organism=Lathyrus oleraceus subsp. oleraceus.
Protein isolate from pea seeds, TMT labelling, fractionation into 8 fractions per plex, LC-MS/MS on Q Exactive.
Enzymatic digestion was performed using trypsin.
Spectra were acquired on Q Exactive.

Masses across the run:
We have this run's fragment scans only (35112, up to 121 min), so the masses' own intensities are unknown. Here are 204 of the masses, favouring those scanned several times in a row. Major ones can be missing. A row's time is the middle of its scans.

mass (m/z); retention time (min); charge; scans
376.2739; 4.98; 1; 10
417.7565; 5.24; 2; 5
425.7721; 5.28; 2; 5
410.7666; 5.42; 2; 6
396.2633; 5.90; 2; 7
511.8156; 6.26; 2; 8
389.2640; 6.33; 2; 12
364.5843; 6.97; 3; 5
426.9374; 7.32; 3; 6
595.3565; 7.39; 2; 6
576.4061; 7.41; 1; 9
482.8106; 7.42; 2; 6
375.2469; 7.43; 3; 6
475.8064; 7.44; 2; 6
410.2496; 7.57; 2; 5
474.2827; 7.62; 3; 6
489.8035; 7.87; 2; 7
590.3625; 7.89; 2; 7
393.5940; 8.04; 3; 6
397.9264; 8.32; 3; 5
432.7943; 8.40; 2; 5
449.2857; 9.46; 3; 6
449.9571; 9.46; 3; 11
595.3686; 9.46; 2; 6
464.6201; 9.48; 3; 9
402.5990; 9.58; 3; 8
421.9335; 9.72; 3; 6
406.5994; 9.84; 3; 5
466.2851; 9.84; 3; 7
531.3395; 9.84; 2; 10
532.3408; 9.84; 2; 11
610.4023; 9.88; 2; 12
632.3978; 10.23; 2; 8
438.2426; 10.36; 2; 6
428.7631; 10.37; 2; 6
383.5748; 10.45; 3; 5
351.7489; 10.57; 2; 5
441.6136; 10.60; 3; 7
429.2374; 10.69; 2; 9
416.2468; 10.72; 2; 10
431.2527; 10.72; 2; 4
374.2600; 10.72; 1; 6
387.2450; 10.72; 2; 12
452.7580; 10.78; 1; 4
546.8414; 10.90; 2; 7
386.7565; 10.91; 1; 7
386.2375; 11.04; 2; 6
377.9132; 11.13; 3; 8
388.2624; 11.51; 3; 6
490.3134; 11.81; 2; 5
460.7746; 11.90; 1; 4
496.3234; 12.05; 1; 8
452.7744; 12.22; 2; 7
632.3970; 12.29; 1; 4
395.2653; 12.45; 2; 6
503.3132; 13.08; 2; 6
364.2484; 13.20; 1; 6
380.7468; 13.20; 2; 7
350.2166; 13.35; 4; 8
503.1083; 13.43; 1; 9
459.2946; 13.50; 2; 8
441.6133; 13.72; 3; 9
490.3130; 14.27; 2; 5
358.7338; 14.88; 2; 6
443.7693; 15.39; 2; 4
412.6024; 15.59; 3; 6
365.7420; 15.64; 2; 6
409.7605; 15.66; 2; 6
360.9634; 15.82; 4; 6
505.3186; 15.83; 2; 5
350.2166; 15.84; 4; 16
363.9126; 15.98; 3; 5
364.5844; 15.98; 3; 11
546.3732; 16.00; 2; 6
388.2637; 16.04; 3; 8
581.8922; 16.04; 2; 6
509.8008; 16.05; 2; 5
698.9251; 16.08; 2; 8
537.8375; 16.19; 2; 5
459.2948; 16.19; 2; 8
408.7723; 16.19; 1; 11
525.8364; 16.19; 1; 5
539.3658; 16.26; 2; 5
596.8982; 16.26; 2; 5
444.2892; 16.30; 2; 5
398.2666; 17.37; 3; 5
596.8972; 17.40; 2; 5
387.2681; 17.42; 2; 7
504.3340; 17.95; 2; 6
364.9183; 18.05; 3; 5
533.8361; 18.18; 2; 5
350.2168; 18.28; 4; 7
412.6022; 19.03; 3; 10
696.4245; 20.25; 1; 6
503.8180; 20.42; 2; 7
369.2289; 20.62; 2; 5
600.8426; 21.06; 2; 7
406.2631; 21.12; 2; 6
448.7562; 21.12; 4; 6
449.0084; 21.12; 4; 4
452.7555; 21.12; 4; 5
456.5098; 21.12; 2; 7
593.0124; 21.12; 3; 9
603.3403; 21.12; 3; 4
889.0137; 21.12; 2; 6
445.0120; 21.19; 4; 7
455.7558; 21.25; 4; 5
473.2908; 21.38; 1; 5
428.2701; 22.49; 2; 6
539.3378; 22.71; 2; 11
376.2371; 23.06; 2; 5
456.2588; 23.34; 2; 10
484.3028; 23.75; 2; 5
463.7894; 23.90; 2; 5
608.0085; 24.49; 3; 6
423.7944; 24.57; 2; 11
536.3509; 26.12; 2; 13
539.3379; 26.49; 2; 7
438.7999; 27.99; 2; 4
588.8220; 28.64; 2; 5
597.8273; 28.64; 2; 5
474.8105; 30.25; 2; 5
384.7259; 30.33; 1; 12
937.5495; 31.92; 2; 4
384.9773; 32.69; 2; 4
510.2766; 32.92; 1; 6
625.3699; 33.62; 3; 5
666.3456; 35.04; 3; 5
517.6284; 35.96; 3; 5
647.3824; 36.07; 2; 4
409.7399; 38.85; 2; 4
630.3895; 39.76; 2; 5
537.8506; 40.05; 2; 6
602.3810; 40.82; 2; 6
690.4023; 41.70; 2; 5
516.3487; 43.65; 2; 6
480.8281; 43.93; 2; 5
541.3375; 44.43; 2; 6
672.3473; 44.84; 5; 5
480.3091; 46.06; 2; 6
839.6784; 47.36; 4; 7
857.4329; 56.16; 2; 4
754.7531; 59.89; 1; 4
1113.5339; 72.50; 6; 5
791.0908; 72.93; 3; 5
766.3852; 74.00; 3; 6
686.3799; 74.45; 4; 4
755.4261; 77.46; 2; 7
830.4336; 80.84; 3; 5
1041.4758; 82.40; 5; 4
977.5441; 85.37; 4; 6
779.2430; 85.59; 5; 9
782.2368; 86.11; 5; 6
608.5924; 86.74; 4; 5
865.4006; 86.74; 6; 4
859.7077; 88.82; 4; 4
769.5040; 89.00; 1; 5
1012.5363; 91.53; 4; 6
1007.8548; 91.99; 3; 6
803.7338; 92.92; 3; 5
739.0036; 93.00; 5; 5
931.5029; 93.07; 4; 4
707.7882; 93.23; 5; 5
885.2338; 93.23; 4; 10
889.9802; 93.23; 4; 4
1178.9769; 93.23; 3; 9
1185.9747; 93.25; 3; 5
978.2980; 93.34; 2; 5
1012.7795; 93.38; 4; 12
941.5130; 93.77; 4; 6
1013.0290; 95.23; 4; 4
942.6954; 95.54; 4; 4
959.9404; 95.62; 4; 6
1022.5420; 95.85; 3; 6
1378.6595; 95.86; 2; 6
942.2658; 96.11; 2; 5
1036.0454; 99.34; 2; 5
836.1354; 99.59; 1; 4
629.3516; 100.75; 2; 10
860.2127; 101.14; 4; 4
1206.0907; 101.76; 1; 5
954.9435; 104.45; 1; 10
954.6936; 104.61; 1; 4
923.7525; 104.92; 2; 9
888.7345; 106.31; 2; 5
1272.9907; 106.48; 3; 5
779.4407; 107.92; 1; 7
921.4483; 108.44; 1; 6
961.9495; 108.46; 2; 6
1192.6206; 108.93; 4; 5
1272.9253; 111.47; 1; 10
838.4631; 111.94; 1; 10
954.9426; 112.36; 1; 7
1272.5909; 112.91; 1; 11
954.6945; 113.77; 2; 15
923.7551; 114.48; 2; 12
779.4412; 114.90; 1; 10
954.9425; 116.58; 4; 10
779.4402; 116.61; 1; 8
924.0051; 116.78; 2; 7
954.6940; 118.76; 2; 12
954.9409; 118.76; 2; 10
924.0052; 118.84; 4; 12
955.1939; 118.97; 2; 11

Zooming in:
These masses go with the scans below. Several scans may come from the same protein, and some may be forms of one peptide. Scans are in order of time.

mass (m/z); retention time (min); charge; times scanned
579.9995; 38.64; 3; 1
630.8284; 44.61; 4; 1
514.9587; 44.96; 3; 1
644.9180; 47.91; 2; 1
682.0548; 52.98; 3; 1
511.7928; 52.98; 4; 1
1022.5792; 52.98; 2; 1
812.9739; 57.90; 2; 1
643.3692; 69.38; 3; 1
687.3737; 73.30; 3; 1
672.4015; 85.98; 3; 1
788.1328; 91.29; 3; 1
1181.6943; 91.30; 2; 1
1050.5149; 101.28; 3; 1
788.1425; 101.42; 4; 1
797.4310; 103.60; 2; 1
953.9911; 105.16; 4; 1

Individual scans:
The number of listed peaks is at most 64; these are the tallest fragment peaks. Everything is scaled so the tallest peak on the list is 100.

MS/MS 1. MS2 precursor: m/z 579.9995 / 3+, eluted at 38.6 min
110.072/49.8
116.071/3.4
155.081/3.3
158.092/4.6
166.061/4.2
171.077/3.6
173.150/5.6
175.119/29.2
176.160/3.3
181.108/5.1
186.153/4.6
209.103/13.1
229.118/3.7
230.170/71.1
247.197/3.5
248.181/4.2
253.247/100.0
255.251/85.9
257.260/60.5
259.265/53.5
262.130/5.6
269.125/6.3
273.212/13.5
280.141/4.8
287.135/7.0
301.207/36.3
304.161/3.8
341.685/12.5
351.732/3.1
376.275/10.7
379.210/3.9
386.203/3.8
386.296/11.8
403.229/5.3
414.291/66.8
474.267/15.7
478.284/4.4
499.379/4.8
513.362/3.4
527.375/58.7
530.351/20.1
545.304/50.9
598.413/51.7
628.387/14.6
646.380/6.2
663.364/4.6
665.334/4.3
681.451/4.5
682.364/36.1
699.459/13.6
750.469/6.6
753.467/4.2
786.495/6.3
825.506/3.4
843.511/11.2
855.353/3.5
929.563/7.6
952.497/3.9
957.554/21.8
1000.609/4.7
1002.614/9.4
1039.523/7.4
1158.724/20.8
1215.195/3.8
Best candidate: (+229.16)-ALIATSGNVHAAVER (confidence 99%)
Annotated peaks: 110.072 = immonium H | 158.092 = y1-NH3 | 175.119 = y1 | 181.108 = int(HA-CO) | 209.103 = int(HA) | 229.118 = int(VE) | 230.170 = tag ion | 273.212 = a1 | 280.141 = int(HAA) | 287.135 = y2-NH3 | 301.207 = b1 | 304.161 = y2 | 341.685 = y6++ | 379.210 = int(VHAA) | 386.203 = y3-NH3 | 386.296 = a2 | 403.229 = y3 | 414.291 = b2 | 474.267 = y4 | 499.379 = a3 | 527.375 = b3 | 545.304 = y5 | 598.413 = b4 | 665.334 = y6-NH3 | 681.451 = b5-H2O | 682.364 = y6 | 699.459 = b5 | 786.495 = b6 | 825.506 = b7-H2O | 843.511 = b7 | 929.563 = a8 | 952.497 = y9 | 957.554 = b8 | 1039.523 = y10

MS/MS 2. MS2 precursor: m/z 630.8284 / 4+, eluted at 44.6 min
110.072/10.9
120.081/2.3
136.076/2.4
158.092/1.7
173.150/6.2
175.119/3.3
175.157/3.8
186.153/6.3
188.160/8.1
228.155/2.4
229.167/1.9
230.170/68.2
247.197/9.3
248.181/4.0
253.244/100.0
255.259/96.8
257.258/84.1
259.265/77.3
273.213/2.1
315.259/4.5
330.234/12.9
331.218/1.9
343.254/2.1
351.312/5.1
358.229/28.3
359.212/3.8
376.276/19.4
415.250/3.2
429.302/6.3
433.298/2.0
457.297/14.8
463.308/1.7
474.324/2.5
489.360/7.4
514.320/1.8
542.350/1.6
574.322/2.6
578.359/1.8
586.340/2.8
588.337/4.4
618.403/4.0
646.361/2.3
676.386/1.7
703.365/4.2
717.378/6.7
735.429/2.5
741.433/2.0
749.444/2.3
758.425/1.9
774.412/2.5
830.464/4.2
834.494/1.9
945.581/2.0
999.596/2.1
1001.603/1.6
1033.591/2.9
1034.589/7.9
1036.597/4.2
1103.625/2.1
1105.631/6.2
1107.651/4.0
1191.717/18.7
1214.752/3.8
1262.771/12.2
Best candidate: no peptide assigned

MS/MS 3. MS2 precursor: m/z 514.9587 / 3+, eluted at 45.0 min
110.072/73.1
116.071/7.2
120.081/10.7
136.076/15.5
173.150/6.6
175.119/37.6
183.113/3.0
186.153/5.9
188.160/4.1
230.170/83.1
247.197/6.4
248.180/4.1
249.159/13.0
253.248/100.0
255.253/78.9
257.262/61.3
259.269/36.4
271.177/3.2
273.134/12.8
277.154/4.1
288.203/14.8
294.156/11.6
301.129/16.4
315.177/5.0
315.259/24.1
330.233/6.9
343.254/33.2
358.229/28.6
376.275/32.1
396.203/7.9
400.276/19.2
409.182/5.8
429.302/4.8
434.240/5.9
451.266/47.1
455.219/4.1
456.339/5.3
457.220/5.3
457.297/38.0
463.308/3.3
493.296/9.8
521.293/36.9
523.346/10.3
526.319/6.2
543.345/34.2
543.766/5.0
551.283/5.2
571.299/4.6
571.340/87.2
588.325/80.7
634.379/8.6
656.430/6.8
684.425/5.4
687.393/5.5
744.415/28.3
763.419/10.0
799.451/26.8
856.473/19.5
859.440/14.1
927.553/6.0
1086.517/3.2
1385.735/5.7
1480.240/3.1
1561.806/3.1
Best candidate: (+229.16)-IGGNLDGVHYIR (confidence 99%)
Annotated peaks: 110.072 = immonium H | 136.076 = immonium Y | 175.119 = y1 | 230.170 = tag ion | 249.159 = int(YI-CO) | 271.177 = y2-NH3 | 273.134 = int(HY-CO) | 277.154 = int(YI) | 288.203 = y2 | 294.156 = int(GVH) | 301.129 = int(HY) | 315.259 = a1 | 343.254 = b1 | 400.276 = b2 | 409.182 = int(DGVH) | 429.302 = a3 | 434.240 = y3-NH3 | 451.266 = y3 | 457.220 = int(GVHY) | 457.297 = b3 | 543.345 = a4 | 571.299 = y4-NH3 | 571.340 = b4 | 588.325 = y4 | 656.430 = a5 | 684.425 = b5 | 687.393 = y5 | 744.415 = y6 | 799.451 = b6 | 856.473 = b7 | 859.440 = y7

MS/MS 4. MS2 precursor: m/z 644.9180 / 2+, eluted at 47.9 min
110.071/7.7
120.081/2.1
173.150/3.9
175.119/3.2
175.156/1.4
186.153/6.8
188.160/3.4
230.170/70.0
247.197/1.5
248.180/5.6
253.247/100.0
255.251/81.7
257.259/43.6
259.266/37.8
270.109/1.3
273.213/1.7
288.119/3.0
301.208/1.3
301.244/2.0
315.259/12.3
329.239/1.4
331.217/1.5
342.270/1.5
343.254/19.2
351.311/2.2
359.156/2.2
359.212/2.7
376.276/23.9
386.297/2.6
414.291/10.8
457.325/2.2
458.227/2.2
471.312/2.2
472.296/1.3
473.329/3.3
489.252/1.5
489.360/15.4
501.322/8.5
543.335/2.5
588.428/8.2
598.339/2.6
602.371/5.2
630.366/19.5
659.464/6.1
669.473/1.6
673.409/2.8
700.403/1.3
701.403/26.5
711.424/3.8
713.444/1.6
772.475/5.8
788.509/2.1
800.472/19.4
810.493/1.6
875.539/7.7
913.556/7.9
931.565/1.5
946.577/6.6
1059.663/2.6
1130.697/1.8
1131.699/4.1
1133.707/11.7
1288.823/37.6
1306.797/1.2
Best candidate: (+229.16)-LASEAVIK(+229.16) (confidence 99%)
Annotated peaks: 230.170 = tag ion | 270.109 = int(ASE-H2O) | 288.119 = int(ASE) | 315.259 = a1 | 343.254 = b1 | 359.156 = int(ASEA) | 376.276 = y1 | 386.297 = a2 | 414.291 = b2 | 473.329 = a3 | 489.360 = y2 | 501.322 = b3 | 588.428 = y3 | 602.371 = a4 | 630.366 = b4 | 659.464 = y4 | 673.409 = a5 | 701.403 = b5 | 772.475 = a6 | 788.509 = y5 | 800.472 = b6 | 875.539 = y6 | 913.556 = b7 | 946.577 = y7 | 1288.823 = prec

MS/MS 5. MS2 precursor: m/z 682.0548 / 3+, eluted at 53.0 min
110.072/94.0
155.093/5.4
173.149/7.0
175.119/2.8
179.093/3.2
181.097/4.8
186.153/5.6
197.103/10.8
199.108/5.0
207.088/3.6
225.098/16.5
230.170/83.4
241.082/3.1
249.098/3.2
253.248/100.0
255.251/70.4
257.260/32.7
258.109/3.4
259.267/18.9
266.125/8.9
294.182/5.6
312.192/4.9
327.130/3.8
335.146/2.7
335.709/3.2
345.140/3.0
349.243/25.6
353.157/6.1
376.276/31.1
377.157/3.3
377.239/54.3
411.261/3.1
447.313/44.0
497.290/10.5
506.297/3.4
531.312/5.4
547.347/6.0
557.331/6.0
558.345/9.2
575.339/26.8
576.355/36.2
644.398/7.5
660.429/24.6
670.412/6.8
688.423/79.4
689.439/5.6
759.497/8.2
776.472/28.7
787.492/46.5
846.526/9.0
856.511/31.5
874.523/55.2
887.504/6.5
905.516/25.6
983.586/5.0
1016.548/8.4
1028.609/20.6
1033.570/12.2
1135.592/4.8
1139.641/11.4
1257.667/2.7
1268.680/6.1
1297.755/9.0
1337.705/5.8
Best candidate: (+229.16)-FPTLVSHQESLEAK(+229.16) (confidence 99%)
Annotated peaks: 110.072 = immonium H | 181.097 = int(PT-H2O) | 197.103 = int(SH-CO) | 199.108 = int(PT) | 207.088 = int(SH-H2O) | 225.098 = int(SH) | 230.170 = tag ion | 258.109 = int(QE) | 266.125 = int(HQ) | 294.182 = int(PTL-H2O) | 312.192 = int(PTL) | 327.130 = int(QES-H2O) | 335.146 = int(SHQ-H2O) | 345.140 = int(QES) | 349.243 = a1 | 353.157 = int(SHQ) | 376.276 = y1 | 377.239 = b1 | 411.261 = int(PTLV) | 447.313 = y2 | 497.290 = b7-H2O++ | 506.297 = b7++ | 547.347 = a3 | 557.331 = b3-H2O | 558.345 = y3-H2O | 575.339 = b3 | 576.355 = y3 | 660.429 = a4 | 670.412 = b4-H2O | 688.423 = b4 | 689.439 = y4 | 759.497 = a5 | 776.472 = y5 | 787.492 = b5 | 846.526 = a6 | 856.511 = b6-H2O | 874.523 = b6 | 887.504 = y6-H2O | 905.516 = y6 | 1016.548 = y7-NH3 | 1033.570 = y7 | 1139.641 = b8 | 1257.667 = y9 | 1268.680 = b9 | 1337.705 = b10-H2O

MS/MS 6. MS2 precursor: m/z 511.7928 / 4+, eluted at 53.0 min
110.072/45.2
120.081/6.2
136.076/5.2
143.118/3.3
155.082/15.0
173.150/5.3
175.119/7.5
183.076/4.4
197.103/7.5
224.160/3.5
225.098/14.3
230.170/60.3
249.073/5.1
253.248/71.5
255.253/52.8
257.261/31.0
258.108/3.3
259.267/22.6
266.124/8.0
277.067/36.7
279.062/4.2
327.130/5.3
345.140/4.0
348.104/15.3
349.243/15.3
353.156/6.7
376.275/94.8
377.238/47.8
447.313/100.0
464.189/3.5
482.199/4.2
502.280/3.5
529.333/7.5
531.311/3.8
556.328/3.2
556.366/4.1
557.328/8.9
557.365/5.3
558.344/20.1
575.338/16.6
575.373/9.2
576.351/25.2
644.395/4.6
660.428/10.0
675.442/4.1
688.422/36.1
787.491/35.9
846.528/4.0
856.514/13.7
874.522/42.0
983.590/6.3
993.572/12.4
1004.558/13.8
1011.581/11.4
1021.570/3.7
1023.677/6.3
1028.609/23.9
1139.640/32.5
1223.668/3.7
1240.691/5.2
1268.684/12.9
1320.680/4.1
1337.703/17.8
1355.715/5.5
Same neutral mass as scan 5, at another charge and at about the same time. The peaks in common include scan 5's b4, b5, b6, b8, b9, y1, y2 and y3.
Best candidate: (+229.16)-FPTLVSHQESLEAK(+229.16) (confidence 99%)
Annotated peaks: 110.072 = immonium H | 120.081 = immonium F | 197.103 = int(SH-CO) | 224.160 = y2++ | 225.098 = int(SH) | 230.170 = tag ion | 258.108 = int(QE) | 266.124 = int(HQ) | 327.130 = int(QES-H2O) | 345.140 = int(QES) | 349.243 = a1 | 353.156 = int(SHQ) | 376.275 = y1 | 377.238 = b1 | 447.313 = y2 | 482.199 = int(SHQE) | 557.328 = b3-H2O | 558.344 = y3-H2O | 575.338 = b3 | 576.351 = y3 | 660.428 = a4 | 688.422 = b4 | 787.491 = b5 | 846.528 = a6 | 856.514 = b6-H2O | 874.522 = b6 | 983.590 = a7 | 993.572 = b7-H2O | 1011.581 = b7 | 1139.640 = b8 | 1240.691 = a9 | 1268.684 = b9 | 1337.703 = b10-H2O | 1355.715 = b10

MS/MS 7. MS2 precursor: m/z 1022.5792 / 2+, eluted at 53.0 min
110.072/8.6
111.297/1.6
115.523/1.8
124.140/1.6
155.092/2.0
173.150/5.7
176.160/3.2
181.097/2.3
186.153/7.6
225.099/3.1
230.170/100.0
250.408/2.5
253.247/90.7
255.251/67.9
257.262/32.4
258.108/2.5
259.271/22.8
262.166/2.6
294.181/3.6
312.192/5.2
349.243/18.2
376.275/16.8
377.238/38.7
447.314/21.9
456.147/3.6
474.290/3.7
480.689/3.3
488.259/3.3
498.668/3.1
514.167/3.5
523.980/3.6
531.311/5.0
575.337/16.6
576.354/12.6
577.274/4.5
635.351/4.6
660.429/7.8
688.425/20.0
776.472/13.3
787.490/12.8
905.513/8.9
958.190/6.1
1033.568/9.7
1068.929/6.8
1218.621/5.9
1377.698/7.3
The same neutral mass as scan 5, in a different charge state and at about the same time. Recurring here: that scan's b4, b5, y1, y2, y3, y5, y6 and y7.
Best candidate: (+229.16)-FPTLVSHQESLEAK(+229.16) (confidence 99%)
Annotated peaks: 110.072 = immonium H | 230.170 = tag ion | 294.181 = int(PTL-H2O) | 312.192 = int(PTL) | 349.243 = a1 | 376.275 = y1 | 377.238 = b1 | 447.314 = y2 | 474.290 = b2 | 575.337 = b3 | 576.354 = y3 | 635.351 = int(PTLVSH) | 660.429 = a4 | 688.425 = b4 | 776.472 = y5 | 787.490 = b5 | 905.513 = y6 | 1033.568 = y7

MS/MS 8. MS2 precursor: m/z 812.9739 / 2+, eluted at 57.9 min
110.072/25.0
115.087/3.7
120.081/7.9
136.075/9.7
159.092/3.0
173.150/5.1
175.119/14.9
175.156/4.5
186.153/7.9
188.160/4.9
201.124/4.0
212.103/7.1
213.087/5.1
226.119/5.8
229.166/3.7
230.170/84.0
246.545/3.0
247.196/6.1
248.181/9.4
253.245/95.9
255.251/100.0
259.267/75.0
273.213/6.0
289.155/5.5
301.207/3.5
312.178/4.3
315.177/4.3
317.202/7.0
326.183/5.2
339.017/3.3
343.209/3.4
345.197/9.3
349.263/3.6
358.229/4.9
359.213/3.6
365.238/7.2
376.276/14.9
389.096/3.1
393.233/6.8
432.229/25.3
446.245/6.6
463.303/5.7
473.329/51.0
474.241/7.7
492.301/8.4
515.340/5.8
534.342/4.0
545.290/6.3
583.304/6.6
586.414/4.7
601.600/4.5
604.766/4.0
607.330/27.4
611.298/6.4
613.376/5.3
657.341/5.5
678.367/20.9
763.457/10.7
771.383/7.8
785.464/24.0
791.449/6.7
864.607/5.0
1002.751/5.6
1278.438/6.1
Best candidate: (+229.16)-YVDAIM(+15.99)TIPK(+229.16) (confidence 99%)
Annotated peaks: 136.075 = immonium Y | 230.170 = tag ion | 365.238 = a1 | 376.276 = y1 | 393.233 = b1 | 473.329 = y2 | 492.301 = b2 | 586.414 = y3 | 607.330 = b3 | 678.367 = b4 | 763.457 = a5 | 791.449 = b5

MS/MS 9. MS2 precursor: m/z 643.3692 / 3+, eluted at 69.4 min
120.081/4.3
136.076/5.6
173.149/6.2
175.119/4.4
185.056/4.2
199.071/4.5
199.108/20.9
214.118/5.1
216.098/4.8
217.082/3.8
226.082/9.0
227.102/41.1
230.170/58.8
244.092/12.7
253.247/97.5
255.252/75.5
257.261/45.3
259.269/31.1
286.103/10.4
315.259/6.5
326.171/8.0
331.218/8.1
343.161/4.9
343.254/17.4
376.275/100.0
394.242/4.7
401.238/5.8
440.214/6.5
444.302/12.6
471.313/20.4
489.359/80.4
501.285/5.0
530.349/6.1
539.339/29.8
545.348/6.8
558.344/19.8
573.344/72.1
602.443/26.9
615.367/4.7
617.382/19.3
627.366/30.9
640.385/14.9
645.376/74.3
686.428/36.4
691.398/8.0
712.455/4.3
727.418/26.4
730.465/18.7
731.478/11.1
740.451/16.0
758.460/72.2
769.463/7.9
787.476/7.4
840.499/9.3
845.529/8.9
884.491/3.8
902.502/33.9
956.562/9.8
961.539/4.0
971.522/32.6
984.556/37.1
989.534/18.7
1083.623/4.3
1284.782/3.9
Best candidate: (+229.16)-TLEITDSVLSTYK(+229.16) (confidence 99%)
Annotated peaks: 136.076 = immonium Y | 230.170 = tag ion | 331.218 = b1 | 376.275 = y1 | 401.238 = int(VLST) | 444.302 = b2 | 539.339 = y2 | 545.348 = a3 | 573.344 = b3 | 640.385 = y3 | 686.428 = b4 | 727.418 = y4 | 769.463 = b5-H2O | 787.476 = b5 | 840.499 = y5 | 884.491 = b6-H2O | 902.502 = b6 | 961.539 = a7 | 971.522 = b7-H2O | 989.534 = b7
Probable second peptide in the scan: (+229.16)-LQSSLPEVNEIIK(+229.16)/3 at m/z 643.39, with 471.313 = b2 | 489.359 = y2 | 558.344 = b3 | 602.443 = y3 | 645.376 = b4 | 758.460 = b5 | 845.529 = y5 | 984.556 = b7 | 1083.623 = b8

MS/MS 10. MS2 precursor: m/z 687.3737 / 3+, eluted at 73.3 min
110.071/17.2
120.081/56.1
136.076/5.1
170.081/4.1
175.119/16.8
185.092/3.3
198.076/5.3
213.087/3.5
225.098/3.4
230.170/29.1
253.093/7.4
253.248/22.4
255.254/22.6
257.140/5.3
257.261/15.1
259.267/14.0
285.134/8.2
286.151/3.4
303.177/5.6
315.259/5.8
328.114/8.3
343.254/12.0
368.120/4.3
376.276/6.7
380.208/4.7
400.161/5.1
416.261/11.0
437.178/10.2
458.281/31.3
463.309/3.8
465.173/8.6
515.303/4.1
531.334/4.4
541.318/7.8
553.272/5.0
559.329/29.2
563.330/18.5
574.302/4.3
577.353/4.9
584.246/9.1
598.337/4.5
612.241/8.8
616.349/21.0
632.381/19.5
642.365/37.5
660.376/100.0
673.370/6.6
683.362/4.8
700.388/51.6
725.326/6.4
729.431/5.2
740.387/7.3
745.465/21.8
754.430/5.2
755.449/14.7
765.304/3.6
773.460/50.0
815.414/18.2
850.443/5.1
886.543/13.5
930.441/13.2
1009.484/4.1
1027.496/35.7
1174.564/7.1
Best candidate: (+229.16)-LDTTIIFPDDHFLQR (confidence 99%)
Annotated peaks: 110.071 = immonium H | 120.081 = immonium F | 175.119 = y1 | 185.092 = int(PD-CO) | 213.087 = int(PD) | 225.098 = int(DH-CO) | 230.170 = tag ion | 253.093 = int(DH) | 257.140 = int(HF-CO) | 285.134 = int(HF) | 286.151 = y2-NH3 | 303.177 = y2 | 315.259 = a1 | 328.114 = int(PDD) | 343.254 = b1 | 368.120 = int(DDH) | 400.161 = int(DHF) | 416.261 = y3 | 458.281 = b2 | 465.173 = int(PDDH) | 531.334 = a3 | 541.318 = b3-H2O | 559.329 = b3 | 563.330 = y4 | 612.241 = int(PDDHF) | 632.381 = a4 | 642.365 = b4-H2O | 660.376 = b4 | 683.362 = y5-NH3 | 700.388 = y5 | 725.326 = int(PDDHFL) | 740.387 = b11-H2O++ | 745.465 = a5 | 755.449 = b5-H2O | 773.460 = b5 | 815.414 = y6 | 886.543 = b6 | 930.441 = y7 | 1009.484 = y8-H2O | 1027.496 = y8 | 1174.564 = y9

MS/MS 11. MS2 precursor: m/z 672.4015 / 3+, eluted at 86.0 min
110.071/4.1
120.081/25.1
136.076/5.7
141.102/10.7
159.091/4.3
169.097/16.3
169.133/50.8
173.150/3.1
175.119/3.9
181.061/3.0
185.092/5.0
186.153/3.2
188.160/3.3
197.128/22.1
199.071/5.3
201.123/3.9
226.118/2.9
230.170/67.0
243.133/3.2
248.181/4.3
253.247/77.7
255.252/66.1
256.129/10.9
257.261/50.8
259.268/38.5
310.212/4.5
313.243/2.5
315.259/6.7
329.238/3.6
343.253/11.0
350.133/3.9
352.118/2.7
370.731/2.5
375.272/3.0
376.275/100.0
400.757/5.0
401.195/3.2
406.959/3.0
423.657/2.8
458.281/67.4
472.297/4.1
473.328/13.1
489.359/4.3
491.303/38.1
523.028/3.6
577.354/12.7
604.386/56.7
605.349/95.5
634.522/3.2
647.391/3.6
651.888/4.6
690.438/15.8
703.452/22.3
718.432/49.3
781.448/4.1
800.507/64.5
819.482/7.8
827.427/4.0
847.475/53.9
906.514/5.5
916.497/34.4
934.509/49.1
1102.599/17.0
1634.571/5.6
Best candidate: (+229.16)-IDFIESPALPVLDK(+229.16) (confidence 99%)
Annotated peaks: 120.081 = immonium F | 141.102 = int(PA-CO) | 169.097 = int(PA) | 169.133 = int(PV-CO) | 185.092 = int(SP) | 197.128 = int(PV) | 230.170 = tag ion | 243.133 = int(IE) | 256.129 = int(SPA) | 310.212 = int(LPV) | 315.259 = a1 | 343.253 = b1 | 376.275 = y1 | 400.757 = y5++ | 458.281 = b2 | 491.303 = y2 | 577.354 = a3 | 604.386 = y3 | 605.349 = b3 | 690.438 = a4 | 703.452 = y4 | 718.432 = b4 | 800.507 = y5 | 819.482 = a5 | 847.475 = b5 | 906.514 = a6 | 916.497 = b6-H2O | 934.509 = b6 | 1102.599 = b8

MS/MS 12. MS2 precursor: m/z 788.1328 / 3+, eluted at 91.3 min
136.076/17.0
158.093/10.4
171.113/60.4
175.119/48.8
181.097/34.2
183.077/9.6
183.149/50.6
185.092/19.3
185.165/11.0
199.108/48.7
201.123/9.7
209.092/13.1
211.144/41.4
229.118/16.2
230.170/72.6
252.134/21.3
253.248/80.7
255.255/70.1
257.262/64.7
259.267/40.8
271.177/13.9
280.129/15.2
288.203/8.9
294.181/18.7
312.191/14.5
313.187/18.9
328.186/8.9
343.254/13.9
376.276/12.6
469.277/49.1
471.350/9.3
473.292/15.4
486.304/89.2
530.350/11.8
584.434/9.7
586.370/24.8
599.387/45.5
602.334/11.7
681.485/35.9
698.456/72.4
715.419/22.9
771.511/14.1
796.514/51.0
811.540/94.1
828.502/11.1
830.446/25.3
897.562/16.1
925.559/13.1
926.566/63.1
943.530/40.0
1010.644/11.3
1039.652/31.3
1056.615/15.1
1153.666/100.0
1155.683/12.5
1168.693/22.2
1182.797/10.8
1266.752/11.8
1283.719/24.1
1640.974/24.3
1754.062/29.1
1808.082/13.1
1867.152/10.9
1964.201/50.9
Best candidate: (+42.01)-ASPTPLLK(+229.16)DELDIVIPTIR (confidence 99%)
Annotated peaks: 158.093 = y1-NH3 | 175.119 = y1 | 183.077 = b2-H2O | 230.170 = tag ion | 271.177 = y2-NH3 | 280.129 = b3-H2O | 288.203 = y2 | 294.181 = int(TPL-H2O) | 312.191 = int(TPL) | 328.186 = int(DIV) | 469.277 = y4-NH3 | 486.304 = y4 | 584.434 = int(LLK(+229.16)) | 599.387 = y5 | 602.334 = int(K(+229.16)DE) | 681.485 = int(PLLK(+229.16)) | 698.456 = y6 | 715.419 = int(LK(+229.16)DE) | 796.514 = int(PLLK(+229.16)D) | 811.540 = y7 | 925.559 = y14-NH3++ | 926.566 = y8 | 1039.652 = y9 | 1168.693 = y10 | 1283.719 = y11 | 1640.974 = y12 | 1754.062 = y13 | 1867.152 = y14 | 1964.201 = y15

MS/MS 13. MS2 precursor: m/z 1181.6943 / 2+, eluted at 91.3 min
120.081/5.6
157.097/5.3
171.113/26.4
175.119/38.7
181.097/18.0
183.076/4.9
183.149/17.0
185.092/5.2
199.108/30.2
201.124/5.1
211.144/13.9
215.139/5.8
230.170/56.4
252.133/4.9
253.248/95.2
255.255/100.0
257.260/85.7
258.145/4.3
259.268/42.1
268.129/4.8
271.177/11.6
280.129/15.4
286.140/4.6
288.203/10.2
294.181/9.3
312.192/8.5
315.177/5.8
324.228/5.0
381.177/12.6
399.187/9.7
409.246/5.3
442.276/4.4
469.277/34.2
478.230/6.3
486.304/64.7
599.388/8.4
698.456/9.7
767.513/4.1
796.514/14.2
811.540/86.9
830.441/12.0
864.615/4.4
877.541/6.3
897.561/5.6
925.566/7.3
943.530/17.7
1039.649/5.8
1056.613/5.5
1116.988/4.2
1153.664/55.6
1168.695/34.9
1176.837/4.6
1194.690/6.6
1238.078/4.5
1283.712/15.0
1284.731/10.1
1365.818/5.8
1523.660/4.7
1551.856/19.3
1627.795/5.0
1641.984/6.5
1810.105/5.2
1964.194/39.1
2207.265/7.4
The same neutral mass as scan 12, in a different charge state and at about the same time. The peaks in common include that scan's y4, y5, y6, y7, y9, y10, y11 and y15.
Best candidate: (+42.01)-ASPTPLLK(+229.16)DELDIVIPTIR (confidence 99%)
Annotated peaks: 175.119 = y1 | 183.076 = b2-H2O | 230.170 = tag ion | 268.129 = int(SPT-H2O) | 271.177 = y2-NH3 | 280.129 = b3-H2O | 286.140 = int(SPT) | 288.203 = y2 | 294.181 = int(TPL-H2O) | 312.192 = int(TPL) | 324.228 = int(PLL) | 381.177 = b4-H2O | 399.187 = b4 | 409.246 = int(PTPL) | 469.277 = y4-NH3 | 478.230 = b5-H2O | 486.304 = y4 | 599.388 = y5 | 698.456 = y6 | 796.514 = int(PLLK(+229.16)D) | 811.540 = y7 | 877.541 = y13++ | 925.566 = y14-NH3++ | 1039.649 = y9 | 1168.695 = y10 | 1194.690 = b9 | 1283.712 = y11 | 1551.856 = b12 | 1964.194 = y15

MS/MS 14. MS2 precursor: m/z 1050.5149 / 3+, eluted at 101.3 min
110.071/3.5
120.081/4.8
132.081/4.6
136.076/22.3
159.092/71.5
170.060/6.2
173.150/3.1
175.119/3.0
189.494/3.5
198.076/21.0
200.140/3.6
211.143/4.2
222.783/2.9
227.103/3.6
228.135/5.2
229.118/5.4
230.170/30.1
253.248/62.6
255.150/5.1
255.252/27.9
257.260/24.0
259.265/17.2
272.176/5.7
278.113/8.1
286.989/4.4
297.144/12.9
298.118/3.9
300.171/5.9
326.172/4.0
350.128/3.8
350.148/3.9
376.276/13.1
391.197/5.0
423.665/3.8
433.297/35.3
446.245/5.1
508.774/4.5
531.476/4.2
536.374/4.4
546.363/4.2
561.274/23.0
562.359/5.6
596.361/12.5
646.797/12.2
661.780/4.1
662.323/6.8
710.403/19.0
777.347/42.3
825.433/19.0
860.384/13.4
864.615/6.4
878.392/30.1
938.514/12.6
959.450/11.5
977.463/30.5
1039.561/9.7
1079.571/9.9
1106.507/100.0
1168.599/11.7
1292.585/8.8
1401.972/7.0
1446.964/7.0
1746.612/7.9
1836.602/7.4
Best candidate: (+229.16)-TDDTDTVEWYNIWLETLDNYGK(+229.16) (confidence 99%)
Annotated peaks: 136.076 = immonium Y | 159.092 = immonium W | 200.140 = int(NI-CO) | 228.135 = int(NI) | 229.118 = int(VE) | 230.170 = tag ion | 272.176 = int(IW-CO) | 278.113 = int(YN) | 300.171 = int(IW) | 350.148 = int(WY) | 376.276 = y1 | 391.197 = int(YNI) | 433.297 = y2 | 446.245 = b2 | 561.274 = b3 | 596.361 = y3 | 662.323 = b4 | 710.403 = y4 | 777.347 = b5 | 825.433 = y5 | 860.384 = b6-H2O | 878.392 = b6 | 938.514 = y6 | 959.450 = b7-H2O | 977.463 = b7 | 1039.561 = y7 | 1106.507 = b8 | 1168.599 = y8 | 1292.585 = b9

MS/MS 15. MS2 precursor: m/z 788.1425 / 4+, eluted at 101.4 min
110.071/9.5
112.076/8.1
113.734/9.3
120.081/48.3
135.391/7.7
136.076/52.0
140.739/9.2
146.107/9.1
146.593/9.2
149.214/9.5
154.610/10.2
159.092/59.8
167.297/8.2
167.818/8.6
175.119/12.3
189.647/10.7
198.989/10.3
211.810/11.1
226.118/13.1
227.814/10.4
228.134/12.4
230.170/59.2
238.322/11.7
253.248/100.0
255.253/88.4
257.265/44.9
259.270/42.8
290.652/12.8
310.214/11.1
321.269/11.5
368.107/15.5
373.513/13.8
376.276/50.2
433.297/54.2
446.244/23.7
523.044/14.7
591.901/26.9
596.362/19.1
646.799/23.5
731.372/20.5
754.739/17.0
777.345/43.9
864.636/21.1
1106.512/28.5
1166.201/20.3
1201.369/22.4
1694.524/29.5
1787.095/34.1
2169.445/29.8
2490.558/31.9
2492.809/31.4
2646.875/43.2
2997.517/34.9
Same neutral mass as scan 14, at another charge and at about the same time. Recurring here: scan 14's b2, b5, b8, y1, y2 and y3.
Best candidate: (+229.16)-TDDTDTVEWYNIWLETLDNYGK(+229.16) (confidence 90%)
Annotated peaks: 136.076 = immonium Y | 159.092 = immonium W | 230.170 = tag ion | 376.276 = y1 | 433.297 = y2 | 446.244 = b2 | 596.362 = y3 | 777.345 = b5 | 1106.512 = b8

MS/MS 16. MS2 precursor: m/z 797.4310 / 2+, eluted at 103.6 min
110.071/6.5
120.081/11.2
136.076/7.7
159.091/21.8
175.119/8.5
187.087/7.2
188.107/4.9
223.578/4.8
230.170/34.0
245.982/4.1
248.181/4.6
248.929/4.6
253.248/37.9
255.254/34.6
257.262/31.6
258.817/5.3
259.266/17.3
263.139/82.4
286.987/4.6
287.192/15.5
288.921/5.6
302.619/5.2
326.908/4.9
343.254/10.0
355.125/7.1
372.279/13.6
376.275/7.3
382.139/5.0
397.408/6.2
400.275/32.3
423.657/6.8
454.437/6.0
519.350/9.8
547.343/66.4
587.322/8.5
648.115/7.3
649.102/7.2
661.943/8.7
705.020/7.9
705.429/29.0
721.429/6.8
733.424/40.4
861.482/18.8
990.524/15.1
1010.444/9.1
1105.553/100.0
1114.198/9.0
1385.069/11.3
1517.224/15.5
Best candidate: (+229.16)-GIFWQEDIIPF (confidence 99%)
Annotated peaks: 120.081 = immonium F | 159.091 = immonium W | 230.170 = tag ion | 263.139 = y2 | 287.192 = b1 | 372.279 = a2 | 400.275 = b2 | 519.350 = a3 | 547.343 = b3 | 705.429 = a4 | 733.424 = b4 | 861.482 = b5 | 990.524 = b6 | 1105.553 = b7

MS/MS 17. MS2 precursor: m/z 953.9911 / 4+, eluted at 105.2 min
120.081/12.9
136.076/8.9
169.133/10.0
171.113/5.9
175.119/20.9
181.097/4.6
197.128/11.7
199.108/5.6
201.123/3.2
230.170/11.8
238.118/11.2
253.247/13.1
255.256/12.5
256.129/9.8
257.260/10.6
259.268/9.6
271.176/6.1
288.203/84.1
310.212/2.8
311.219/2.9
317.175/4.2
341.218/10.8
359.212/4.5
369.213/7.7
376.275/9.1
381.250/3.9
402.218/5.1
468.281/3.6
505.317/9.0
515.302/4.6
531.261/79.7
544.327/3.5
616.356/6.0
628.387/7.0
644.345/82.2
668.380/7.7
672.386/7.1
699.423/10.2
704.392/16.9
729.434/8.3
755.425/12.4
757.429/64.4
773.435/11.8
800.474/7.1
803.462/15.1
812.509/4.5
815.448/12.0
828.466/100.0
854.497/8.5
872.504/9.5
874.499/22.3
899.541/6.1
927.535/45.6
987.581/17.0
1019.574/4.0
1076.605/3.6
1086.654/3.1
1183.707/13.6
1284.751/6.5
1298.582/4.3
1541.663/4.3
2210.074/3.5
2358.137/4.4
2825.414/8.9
Best candidate: (+229.16)-GDLELVTQAQFQAQDQVLFVSHETQQQHSLR via the M+3 peak (confidence 25%); or another sequence or form (confidence 75%)
Annotated peaks: 120.081 = immonium F | 175.119 = y1 | 230.170 = tag ion | 271.176 = y2-NH3 | 288.203 = y2 | 341.218 = int(QVL) | 402.218 = b2 | 515.302 = b3 | 644.345 = b4 | 729.434 = a5 | 757.429 = b5

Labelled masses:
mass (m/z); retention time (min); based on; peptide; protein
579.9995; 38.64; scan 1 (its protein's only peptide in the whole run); (+229.16)-ALIATSGNVHAAVER; Uncharacterized protein (A0A9D4YLB5) (rests on one peptide)
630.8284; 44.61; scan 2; unknown; -
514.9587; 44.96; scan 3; (+229.16)-IGGNLDGVHYIR; monodehydroascorbate reductase (NADH) (A0A9D4ZSE2)
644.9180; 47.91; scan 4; (+229.16)-LASEAVIK(+229.16); Ribosomal protein (A0A9D5AKQ6)
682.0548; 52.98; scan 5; (+229.16)-FPTLVSHQESLEAK(+229.16); Ribosomal protein (A0A9D5AKQ6)
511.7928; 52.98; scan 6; (+229.16)-FPTLVSHQESLEAK(+229.16); Ribosomal protein (A0A9D5AKQ6)
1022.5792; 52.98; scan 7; (+229.16)-FPTLVSHQESLEAK(+229.16); Ribosomal protein (A0A9D5AKQ6)
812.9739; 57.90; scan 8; (+229.16)-YVDAIM(+15.99)TIPK(+229.16); UDP-arabinopyranose mutase (A0A9D4Y4X1)
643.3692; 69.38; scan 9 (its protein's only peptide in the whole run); (+229.16)-TLEITDSVLSTYK(+229.16); PFP-ALPHA (rests on one peptide)
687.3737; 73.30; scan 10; (+229.16)-LDTTIIFPDDHFLQR; monodehydroascorbate reductase (NADH) (A0A9D4ZSE2)
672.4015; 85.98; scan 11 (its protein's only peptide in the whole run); (+229.16)-IDFIESPALPVLDK(+229.16); Caffeoyl-CoA O-methyltransferase (A0A9D4YM77) (rests on one peptide)
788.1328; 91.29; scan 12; (+42.01)-ASPTPLLK(+229.16)DELDIVIPTIR; UDP-arabinopyranose mutase (A0A9D4Y4X1)
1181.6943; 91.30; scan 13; (+42.01)-ASPTPLLK(+229.16)DELDIVIPTIR; UDP-arabinopyranose mutase (A0A9D4Y4X1)
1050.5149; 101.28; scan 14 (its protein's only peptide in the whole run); (+229.16)-TDDTDTVEWYNIWLETLDNYGK(+229.16); DUF7906 domain-containing protein (A0A9D4YN34) (rests on one peptide)
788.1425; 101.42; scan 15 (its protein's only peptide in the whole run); (+229.16)-TDDTDTVEWYNIWLETLDNYGK(+229.16); DUF7906 domain-containing protein (A0A9D4YN34) (rests on one peptide)
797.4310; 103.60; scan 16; (+229.16)-GIFWQEDIIPF; UDP-arabinopyranose mutase (A0A9D4Y4X1)
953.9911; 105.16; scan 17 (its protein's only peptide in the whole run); (+229.16)-GDLELVTQAQFQAQDQVLFVSHETQQQHSLR via the M+3 peak (only a guess); Uncharacterized protein (A0A9D4X7L3), if the peptide is right (rests on one peptide)

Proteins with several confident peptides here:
- Scans 3 and 10: 2 peptides of monodehydroascorbate reductase (NADH) (KIW84_070820, A0A9D4ZSE2). These scans cover residues 184-195 and 234-248 of its 491 residues.
- Scans 4, 5, 6 and 7: 2 peptides of Ribosomal protein (KIW84_057210, A0A9D5AKQ6). These scans cover residues 177-184 and 200-213 of its 283 residues.
- Scans 8, 12, 13 and 16: 3 peptides of UDP-arabinopyranose mutase (KIW84_036192, A0A9D4Y4X1). These scans cover residues 2-20, 189-198 and 279-289 of its 353 residues.